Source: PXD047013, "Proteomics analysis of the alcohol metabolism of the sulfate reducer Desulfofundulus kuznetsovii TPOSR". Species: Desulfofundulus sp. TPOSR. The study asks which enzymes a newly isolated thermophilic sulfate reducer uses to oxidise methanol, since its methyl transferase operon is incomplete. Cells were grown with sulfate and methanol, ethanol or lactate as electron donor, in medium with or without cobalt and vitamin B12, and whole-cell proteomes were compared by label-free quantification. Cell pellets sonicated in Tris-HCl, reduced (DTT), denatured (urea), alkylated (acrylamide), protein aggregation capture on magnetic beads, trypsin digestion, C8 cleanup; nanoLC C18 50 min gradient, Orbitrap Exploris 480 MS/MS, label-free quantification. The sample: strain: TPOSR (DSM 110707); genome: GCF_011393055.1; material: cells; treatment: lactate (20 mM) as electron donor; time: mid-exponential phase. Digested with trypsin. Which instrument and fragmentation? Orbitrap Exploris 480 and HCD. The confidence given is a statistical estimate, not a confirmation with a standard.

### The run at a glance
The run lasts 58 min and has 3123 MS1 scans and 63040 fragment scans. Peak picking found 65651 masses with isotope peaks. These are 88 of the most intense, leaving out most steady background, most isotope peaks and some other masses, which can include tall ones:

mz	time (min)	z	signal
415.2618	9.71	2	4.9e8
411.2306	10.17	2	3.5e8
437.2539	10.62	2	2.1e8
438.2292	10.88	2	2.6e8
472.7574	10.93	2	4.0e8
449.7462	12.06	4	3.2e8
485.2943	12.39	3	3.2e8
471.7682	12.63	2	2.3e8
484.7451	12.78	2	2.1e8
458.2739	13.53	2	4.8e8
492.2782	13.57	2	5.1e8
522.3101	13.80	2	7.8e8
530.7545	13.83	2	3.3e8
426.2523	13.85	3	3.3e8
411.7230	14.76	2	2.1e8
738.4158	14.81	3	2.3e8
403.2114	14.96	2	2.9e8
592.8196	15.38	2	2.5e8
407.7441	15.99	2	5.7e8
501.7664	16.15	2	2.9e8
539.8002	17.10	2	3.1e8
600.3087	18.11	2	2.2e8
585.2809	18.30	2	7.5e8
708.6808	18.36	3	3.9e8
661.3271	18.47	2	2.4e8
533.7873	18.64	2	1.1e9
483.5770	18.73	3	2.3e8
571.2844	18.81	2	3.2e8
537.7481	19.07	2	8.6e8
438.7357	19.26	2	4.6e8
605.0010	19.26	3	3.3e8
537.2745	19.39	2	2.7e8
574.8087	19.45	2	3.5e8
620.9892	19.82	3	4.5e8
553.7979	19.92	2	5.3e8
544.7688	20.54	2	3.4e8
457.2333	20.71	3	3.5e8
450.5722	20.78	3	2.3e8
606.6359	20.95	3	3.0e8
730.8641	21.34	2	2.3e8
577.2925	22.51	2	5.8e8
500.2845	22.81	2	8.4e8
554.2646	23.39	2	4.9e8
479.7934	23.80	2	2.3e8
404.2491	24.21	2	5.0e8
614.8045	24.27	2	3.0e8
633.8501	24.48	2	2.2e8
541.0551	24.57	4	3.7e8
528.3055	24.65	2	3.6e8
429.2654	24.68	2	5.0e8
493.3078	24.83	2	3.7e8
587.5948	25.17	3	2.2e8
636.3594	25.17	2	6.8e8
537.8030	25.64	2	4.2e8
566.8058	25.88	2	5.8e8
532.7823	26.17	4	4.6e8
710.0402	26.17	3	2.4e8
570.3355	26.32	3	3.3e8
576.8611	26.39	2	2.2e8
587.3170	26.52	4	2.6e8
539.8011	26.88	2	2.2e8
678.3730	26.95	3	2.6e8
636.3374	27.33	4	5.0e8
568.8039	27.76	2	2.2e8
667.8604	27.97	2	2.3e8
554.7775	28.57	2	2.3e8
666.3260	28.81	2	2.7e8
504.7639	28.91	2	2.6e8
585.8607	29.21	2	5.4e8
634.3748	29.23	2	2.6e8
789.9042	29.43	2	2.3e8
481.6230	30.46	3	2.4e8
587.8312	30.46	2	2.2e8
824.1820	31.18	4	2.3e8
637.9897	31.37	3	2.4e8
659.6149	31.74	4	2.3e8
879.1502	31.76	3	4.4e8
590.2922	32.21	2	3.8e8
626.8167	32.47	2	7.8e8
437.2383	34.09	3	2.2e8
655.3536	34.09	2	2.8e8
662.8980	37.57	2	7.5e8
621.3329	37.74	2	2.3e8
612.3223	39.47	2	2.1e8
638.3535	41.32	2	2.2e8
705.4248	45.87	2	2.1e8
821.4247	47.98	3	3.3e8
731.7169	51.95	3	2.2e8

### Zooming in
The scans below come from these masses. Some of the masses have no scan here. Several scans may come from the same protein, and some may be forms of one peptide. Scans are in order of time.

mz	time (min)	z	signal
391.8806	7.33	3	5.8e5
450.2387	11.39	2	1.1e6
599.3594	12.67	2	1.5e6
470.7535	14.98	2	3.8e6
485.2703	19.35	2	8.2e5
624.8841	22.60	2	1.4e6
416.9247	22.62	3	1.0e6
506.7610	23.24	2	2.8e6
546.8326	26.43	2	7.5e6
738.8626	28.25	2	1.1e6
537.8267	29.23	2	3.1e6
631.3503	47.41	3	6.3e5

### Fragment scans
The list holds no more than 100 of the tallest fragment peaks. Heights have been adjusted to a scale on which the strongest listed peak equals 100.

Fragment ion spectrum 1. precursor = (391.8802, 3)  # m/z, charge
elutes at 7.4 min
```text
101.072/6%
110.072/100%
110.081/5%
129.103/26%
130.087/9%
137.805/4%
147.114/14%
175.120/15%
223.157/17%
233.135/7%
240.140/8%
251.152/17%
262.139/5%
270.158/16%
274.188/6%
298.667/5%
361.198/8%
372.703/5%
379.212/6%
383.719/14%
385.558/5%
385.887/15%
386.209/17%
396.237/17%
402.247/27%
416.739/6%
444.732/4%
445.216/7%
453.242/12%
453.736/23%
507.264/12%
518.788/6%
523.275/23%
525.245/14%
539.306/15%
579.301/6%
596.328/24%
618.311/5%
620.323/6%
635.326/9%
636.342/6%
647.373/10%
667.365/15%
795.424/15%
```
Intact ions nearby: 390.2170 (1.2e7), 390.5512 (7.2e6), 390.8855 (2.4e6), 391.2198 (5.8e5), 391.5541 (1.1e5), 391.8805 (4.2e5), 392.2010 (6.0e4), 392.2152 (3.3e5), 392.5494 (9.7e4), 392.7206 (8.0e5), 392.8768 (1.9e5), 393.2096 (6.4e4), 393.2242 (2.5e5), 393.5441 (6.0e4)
Fragment assignments: 175.12 [y(1) +R]; 274.19 [y(2) +V]; 402.25 [y(3) +Q]; 539.31 [y(4) +H]; 270.16 [y(4)++]; 596.33 [y(5) +G]; 298.67 [y(5)++]; 667.37 [y(6) +A]; 795.42 [y(7) +Q]; 518.79 [y(9)++ +LQ]; 251.15 [b(2) +HL]; 379.21 [b(3) +Q]; 507.26 [b(4) +Q]; 635.33 [b(6) +AG]; 579.30 [y(5)-NH3]; 453.74 [y(8)-NH3++]; 361.20 [b(3)-H2O]; 223.16 [a(2)]; 386.21 [precursor-NH3+++]; 101.07 [imm. Q]; 110.07 [imm. H]
Best match: HLQQAGHQVR [0.99]

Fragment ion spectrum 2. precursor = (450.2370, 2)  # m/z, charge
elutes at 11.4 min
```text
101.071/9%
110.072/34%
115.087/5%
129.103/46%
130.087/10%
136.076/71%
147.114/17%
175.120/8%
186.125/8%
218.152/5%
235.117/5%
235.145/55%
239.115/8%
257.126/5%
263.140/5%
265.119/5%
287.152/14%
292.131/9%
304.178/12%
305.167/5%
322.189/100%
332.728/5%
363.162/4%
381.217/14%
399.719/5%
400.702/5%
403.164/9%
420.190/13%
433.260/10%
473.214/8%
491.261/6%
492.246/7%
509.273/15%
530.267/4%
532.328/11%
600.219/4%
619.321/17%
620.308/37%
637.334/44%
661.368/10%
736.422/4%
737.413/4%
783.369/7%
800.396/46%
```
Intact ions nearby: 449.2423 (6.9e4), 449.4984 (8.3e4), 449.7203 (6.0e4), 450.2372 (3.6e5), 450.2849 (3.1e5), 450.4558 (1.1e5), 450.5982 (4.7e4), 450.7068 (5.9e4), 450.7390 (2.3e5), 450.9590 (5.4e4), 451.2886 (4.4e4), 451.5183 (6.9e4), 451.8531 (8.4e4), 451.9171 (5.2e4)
Fragment assignments: 147.11 [y(1) +K]; 218.15 [y(2) +A]; 381.22 [y(3) +Y]; 509.27 [y(4) +Q]; 637.33 [y(5) +Q]; 800.40 [y(6) +Y]; 400.70 [y(6)++]; 263.14 [b(2) +VY]; 129.10 [y(1)-H2O]; 130.09 [y(1)-NH3]; 491.26 [y(4)-H2O]; 492.25 [y(4)-NH3]; 620.31 [y(5)-NH3]; 783.37 [y(6)-NH3]; 235.15 [a(2)]; 257.13 [internal-QQ]; 292.13 [internal-YQ]; 420.19 [internal-YQQ]; 101.07 [imm. Q]; 136.08 [imm. Y]
Best match: VYQQYAK [0.99]

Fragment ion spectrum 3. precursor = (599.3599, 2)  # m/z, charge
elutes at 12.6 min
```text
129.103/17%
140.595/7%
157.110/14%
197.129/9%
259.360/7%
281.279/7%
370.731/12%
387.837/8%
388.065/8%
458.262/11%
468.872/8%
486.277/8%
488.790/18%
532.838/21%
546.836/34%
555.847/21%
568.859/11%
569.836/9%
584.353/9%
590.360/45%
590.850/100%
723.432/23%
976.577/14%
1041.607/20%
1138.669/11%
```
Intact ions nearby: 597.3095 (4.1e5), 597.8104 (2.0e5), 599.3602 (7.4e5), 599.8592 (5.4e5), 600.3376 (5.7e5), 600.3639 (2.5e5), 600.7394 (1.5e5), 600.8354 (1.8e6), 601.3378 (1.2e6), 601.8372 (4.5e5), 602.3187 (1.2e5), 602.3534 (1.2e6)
Fragment assignments: -
Best match: unassigned

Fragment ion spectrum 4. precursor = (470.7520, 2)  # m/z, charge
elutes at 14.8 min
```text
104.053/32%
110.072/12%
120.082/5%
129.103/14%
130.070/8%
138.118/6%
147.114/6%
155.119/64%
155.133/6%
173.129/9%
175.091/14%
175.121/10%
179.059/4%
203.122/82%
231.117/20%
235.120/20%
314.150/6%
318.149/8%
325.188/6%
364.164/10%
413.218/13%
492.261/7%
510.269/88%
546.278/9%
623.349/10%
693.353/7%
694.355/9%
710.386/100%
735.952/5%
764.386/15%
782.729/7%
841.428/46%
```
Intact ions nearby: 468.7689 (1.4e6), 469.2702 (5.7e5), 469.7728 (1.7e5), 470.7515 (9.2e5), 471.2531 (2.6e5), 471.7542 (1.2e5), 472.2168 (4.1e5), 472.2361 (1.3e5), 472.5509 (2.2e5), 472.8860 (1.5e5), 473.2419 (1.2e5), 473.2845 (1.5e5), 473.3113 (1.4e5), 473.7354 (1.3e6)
Fragment assignments: 147.11 [y(1) +K]; 413.22 [y(3) +HE]; 510.27 [y(4) +P]; 623.35 [y(5) +L]; 710.39 [y(6) +S]; 841.43 [y(7) +M]; 231.12 [b(2) +VM]; 318.15 [b(3) +S]; 129.10 [y(1)-H2O]; 492.26 [y(4)-H2O]; 693.35 [y(6)-NH3]; 203.12 [a(2)]; 235.12 [internal-PH]; 364.16 [internal-PHE]; 104.05 [imm. M]; 110.07 [imm. H]
Best match: VMSLPHEK [0.99]

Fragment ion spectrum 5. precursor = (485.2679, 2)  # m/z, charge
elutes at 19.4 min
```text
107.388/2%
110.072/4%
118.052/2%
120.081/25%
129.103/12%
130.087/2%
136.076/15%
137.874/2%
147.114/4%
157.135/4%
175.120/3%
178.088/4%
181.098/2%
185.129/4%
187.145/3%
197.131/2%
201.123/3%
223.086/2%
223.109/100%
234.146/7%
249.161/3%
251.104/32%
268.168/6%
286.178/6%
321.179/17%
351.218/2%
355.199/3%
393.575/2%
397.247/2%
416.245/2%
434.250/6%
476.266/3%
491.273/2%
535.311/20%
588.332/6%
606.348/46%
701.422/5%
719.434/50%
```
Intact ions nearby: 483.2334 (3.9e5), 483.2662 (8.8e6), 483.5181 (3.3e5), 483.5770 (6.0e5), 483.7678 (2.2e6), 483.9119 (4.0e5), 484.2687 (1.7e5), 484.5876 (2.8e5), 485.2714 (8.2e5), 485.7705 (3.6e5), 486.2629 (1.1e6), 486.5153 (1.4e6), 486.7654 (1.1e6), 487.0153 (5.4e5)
Fragment assignments: 147.11 [y(1) +K]; 234.15 [y(2) +S]; 321.18 [y(3) +S]; 535.31 [y(5) +TI]; 606.35 [y(6) +A]; 719.43 [y(7) +I]; 251.10 [b(2) +SY]; 129.10 [y(1)-H2O]; 130.09 [y(1)-NH3]; 588.33 [y(6)-H2O]; 701.42 [y(7)-H2O]; 351.22 [y(7)-H2O++]; 223.11 [a(2)]; 476.27 [precursor-H2O++]; 157.14 [internal-IA-CO]; 185.13 [internal-IA]; 201.12 [internal-IS]; 268.17 [internal-IAT-H2O]; 286.18 [internal-IAT]; 136.08 [imm. Y]
Best match: SYIATISSK [0.99]

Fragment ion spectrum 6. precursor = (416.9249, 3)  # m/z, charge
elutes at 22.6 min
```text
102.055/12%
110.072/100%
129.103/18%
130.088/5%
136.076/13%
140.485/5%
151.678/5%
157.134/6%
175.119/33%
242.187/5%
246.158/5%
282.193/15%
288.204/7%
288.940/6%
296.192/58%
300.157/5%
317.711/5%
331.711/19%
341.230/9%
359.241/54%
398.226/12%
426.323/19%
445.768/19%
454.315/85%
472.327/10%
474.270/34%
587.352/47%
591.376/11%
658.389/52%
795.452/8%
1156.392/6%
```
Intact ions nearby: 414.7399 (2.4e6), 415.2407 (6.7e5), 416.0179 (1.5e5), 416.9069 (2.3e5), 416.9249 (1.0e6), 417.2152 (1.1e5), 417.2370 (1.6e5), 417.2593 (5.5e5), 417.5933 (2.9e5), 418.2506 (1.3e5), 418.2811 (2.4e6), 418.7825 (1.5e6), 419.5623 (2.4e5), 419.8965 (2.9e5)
Fragment assignments: 175.12 [y(1) +R]; 246.16 [y(2) +A]; 359.24 [y(3) +L]; 474.27 [y(4) +D]; 587.35 [y(5) +L]; 658.39 [y(6) +A]; 795.45 [y(7) +H]; 398.23 [y(7)++]; 341.23 [b(3) +RAL]; 454.32 [b(4) +L]; 591.38 [b(5) +H]; 296.19 [b(5)++]; 331.71 [b(6)++ +A]; 445.77 [b(8)++ +LD]; 426.32 [a(4)]; 300.16 [internal-ALD]; 110.07 [imm. H]
Best match: RALLHALDLAR [0.99]

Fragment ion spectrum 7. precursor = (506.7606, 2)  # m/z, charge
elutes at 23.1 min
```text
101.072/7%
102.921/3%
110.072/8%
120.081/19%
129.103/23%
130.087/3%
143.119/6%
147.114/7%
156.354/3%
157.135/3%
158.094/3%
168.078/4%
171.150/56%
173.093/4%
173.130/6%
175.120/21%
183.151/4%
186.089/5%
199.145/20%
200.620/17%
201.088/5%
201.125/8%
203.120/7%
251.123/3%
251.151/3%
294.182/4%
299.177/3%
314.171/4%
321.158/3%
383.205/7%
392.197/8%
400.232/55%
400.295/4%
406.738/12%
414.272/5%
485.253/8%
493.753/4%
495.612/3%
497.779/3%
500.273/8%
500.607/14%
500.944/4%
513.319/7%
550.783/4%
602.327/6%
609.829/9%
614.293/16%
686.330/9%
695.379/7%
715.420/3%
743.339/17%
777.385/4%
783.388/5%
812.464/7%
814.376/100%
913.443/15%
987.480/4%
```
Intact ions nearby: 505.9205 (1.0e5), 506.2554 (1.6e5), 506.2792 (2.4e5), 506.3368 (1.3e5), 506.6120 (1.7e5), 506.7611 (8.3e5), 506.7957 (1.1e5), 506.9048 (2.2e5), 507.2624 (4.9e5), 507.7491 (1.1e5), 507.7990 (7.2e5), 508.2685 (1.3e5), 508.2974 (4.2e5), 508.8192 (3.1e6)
Fragment assignments: 175.12 [y(1) +R]; 485.25 [y(3) +FY]; 614.29 [y(4) +E]; 743.34 [y(5) +E]; 814.38 [y(6) +A]; 913.44 [y(7) +V]; 199.15 [b(2) +VV]; 158.09 [y(1)-NH3]; 321.16 [y(2)-NH3]; 171.15 [a(2)]; 173.09 [internal-AE-CO]; 201.09 [internal-AE]; 120.08 [imm. F]
Best match: VVAEEFYR [0.99]

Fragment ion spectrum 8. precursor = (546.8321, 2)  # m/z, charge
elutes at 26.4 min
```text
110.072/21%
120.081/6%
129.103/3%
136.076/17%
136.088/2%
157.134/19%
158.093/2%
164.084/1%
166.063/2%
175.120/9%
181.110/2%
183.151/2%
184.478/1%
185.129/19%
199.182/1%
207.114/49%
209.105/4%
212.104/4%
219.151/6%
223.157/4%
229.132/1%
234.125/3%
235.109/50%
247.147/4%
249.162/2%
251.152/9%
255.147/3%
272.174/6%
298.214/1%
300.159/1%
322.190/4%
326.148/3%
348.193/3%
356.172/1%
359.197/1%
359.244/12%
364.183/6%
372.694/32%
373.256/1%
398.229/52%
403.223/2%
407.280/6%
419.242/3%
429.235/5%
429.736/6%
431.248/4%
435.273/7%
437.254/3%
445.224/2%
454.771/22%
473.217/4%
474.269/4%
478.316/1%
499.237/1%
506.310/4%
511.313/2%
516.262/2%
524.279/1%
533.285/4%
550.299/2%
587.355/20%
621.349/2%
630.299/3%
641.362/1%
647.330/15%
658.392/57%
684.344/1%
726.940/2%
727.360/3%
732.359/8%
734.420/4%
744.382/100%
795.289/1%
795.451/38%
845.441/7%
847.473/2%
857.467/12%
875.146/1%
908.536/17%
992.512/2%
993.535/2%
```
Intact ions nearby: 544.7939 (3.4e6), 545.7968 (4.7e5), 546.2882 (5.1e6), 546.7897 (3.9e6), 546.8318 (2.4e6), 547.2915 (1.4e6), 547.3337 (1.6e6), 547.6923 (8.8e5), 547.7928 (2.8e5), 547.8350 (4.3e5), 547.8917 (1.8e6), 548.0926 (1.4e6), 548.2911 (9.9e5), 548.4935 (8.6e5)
Relative to scan 6, this peptide measures about 156.10 Da lighter. Shared peaks include scan 6's y(1), y(3), y(4), y(5), y(6), y(7) and y(7)++. Shifted by that mass: scan 6's b(3) to 185.13 (b(2) here), b(4) to 298.21 (b(3) here), b(5) to 435.27 (b(4) here).
Fragment assignments: 175.12 [y(1) +R]; 359.24 [y(3) +LA]; 474.27 [y(4) +D]; 587.36 [y(5) +L]; 658.39 [y(6) +A]; 795.45 [y(7) +H]; 398.23 [y(7)++]; 908.54 [y(8) +L]; 454.77 [y(8)++]; 511.31 [y(9)++ +L]; 185.13 [b(2) +AL]; 298.21 [b(3) +L]; 435.27 [b(4) +H]; 506.31 [b(5) +A]; 734.42 [b(7) +LD]; 158.09 [y(1)-NH3]; 229.13 [y(2)-NH3]; 641.36 [y(6)-NH3]; 157.13 [a(2)]; 407.28 [a(4)]; 478.32 [a(5)]; 181.11 [internal-HA-CO]; 209.11 [internal-HA]; 223.16 [internal-LH-CO]; 251.15 [internal-LH]; 300.16 [internal-ALD]; 322.19 [internal-LHA]; 110.07 [imm. H]
Best match: ALLHALDLAR [0.99]

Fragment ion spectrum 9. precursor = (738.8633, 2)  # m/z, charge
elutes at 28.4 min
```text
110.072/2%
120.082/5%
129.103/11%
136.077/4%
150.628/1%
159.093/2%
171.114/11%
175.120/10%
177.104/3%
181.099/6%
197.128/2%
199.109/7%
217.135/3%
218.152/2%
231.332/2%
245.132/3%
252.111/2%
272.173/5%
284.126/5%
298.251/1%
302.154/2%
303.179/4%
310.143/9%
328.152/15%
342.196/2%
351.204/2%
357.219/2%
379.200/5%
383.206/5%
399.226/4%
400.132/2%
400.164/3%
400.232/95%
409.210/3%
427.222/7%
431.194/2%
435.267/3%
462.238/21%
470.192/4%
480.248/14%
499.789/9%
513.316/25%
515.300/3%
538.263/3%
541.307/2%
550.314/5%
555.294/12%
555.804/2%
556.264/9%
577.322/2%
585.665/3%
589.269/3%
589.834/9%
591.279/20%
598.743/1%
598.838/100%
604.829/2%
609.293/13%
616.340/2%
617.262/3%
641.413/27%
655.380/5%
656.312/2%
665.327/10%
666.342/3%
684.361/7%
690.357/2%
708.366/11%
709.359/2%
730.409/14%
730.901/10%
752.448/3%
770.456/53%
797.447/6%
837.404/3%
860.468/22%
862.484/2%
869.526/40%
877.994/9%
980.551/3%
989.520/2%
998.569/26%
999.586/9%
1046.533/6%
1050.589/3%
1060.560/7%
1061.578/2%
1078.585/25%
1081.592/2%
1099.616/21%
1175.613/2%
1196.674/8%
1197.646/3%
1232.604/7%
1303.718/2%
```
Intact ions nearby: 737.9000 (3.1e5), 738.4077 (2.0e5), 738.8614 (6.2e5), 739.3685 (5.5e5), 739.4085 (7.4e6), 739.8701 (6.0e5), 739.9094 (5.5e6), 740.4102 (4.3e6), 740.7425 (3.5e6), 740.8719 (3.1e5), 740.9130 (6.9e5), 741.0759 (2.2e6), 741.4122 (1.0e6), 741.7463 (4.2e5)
Fragment assignments: 175.12 [y(1) +R]; 515.30 [y(5)]; 616.34 [y(6) +T]; 860.47 [y(8) +PF]; 989.52 [y(9) +E]; 1046.53 [y(10) +G]; 1232.60 [y(12) +GE]; 665.33 [y(13)++ +P]; 245.13 [b(2) +FP]; 302.15 [b(3) +G]; 431.19 [b(4) +E]; 617.26 [b(6) +GE]; 656.31 [y(13)-H2O++]; 217.14 [a(2)]; 589.27 [a(6)]; 120.08 [imm. F]
Best match: FPGEGEPFTGPVSR [0.90]

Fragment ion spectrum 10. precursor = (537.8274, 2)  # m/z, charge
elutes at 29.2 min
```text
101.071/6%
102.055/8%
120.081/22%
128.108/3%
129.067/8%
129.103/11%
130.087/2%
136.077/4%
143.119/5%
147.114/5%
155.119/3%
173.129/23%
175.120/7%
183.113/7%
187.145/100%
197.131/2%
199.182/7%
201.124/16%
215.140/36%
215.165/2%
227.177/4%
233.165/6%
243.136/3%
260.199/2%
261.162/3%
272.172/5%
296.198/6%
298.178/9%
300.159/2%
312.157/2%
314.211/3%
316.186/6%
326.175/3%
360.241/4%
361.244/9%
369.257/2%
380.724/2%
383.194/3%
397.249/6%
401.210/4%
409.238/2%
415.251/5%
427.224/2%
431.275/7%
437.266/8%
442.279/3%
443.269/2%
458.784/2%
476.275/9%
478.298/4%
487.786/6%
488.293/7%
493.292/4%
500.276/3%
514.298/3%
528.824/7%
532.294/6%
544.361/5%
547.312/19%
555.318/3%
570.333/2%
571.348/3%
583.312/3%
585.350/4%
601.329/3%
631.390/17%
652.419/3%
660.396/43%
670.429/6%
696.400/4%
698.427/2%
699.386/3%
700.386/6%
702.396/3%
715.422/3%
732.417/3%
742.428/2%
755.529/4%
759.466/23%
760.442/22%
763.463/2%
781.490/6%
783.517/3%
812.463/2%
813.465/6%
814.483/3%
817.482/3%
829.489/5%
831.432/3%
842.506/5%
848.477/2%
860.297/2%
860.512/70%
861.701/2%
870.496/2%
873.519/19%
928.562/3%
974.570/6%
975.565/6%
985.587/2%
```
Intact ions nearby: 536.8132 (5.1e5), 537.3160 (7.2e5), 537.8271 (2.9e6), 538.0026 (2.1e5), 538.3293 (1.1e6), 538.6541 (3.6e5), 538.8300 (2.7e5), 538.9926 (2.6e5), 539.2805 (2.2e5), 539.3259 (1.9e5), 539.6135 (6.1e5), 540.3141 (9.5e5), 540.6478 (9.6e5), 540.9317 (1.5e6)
Fragment assignments: 147.11 [y(1) +K]; 260.20 [y(2) +I]; 361.24 [y(3) +T]; 476.28 [y(4) +D]; 547.31 [y(5) +A]; 660.40 [y(6) +I]; 759.47 [y(7) +V]; 860.51 [y(8) +T]; 215.14 [b(2) +TL]; 316.19 [b(3) +T]; 129.10 [y(1)-H2O]; 130.09 [y(1)-NH3]; 842.51 [y(8)-H2O]; 478.30 [y(9)-H2O++]; 197.13 [b(2)-H2O]; 298.18 [b(3)-H2O]; 397.25 [b(4)-H2O]; 696.40 [b(7)-H2O]; 187.15 [a(2)]; 528.82 [precursor-H2O++]; 173.13 [internal-TV-CO]; 183.11 [internal-TV-H2O]; 201.12 [internal-TV]; 296.20 [internal-LTV-H2O]; 300.16 [internal-IAD]; 314.21 [internal-LTV]
Best match: TLTVIADTIK [0.90]; alternatively TLTVIADTLK [0.05]
I/L variants: identical fragment masses.

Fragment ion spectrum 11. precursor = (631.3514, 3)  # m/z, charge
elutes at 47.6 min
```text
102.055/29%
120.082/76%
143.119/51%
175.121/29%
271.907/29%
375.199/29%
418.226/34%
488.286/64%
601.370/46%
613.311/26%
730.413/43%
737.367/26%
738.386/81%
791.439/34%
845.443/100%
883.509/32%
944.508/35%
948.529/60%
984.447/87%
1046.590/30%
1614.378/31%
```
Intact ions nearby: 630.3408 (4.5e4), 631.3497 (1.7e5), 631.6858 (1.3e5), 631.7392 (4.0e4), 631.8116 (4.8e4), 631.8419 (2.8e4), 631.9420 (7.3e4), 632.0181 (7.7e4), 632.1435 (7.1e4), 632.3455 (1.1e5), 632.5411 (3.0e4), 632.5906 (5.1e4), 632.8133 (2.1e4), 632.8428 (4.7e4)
Fragment assignments: 175.12 [y(1) +R]; 375.20 [y(3) +EA]; 488.29 [y(4) +L]; 601.37 [y(5) +L]; 730.41 [y(6) +E]; 845.44 [y(7) +D]; 944.51 [y(8) +V]; 738.39 [b(6)]; 418.23 [b(7)++ +P]; 948.53 [b(8) +L]; 143.12 [a(2)]; 102.06 [imm. E]; 120.08 [imm. F]
Best match: GIFKEYPLVDELLEAR [0.90]

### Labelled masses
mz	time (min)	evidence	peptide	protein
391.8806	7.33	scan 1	HLQQAGHQVR	Cobalt-precorrin 5A acetaldehyde-lyase (A0A1M6DK56)
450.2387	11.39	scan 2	VYQQYAK	DNA polymerase III subunit alpha (A0A1M6K7D6)
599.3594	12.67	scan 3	unknown	-
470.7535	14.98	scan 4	VMSLPHEK	Cobalt-precorrin 5A acetaldehyde-lyase (A0A1M6DK56)
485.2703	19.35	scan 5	SYIATISSK	Looped-hinge helix DNA binding domain-containing protein, AbrB family (A0A1M6MK53)
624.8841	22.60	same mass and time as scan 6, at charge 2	RALLHALDLAR	Cobalt-precorrin 5A acetaldehyde-lyase (A0A1M6DK56)
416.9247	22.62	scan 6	RALLHALDLAR	Cobalt-precorrin 5A acetaldehyde-lyase (A0A1M6DK56)
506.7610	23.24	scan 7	VVAEEFYR	Cobalt-precorrin 5A acetaldehyde-lyase (A0A1M6DK56)
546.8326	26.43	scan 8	ALLHALDLAR	Cobalt-precorrin 5A acetaldehyde-lyase (A0A1M6DK56)
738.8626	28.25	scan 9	FPGEGEPFTGPVSR	Cobalt-precorrin 5A acetaldehyde-lyase (A0A1M6DK56)
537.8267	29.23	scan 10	TLTVIADTIK	DNA polymerase III subunit alpha (A0A1M6K7D6)
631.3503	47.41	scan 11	GIFKEYPLVDELLEAR	Looped-hinge helix DNA binding domain-containing protein, AbrB family (A0A1M6MK53)

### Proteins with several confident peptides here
- Scans 1, 4, 6, 7, 8 and 9: 6 peptides of Cobalt-precorrin 5A acetaldehyde-lyase (SAMN02745219_00951, A0A1M6DK56, Desulfofundulus thermosubterraneus). These scans cover residues 22-31, 38-59, 209-216 and 242-252 of its 360 residues.
- Scans 2 and 10: 2 peptides of DNA polymerase III subunit alpha (SAMN02745219_02804, A0A1M6K7D6, Desulfofundulus thermosubterraneus). These scans cover residues 554-563 and 1013-1019 of its 1132 residues.
- Scans 5 and 11: 2 peptides of Looped-hinge helix DNA binding domain-containing protein, AbrB family (SAMN02745219_03462, A0A1M6MK53, Desulfofundulus thermosubterraneus). These scans cover residues 2-10 and 55-70 of its 92 residues.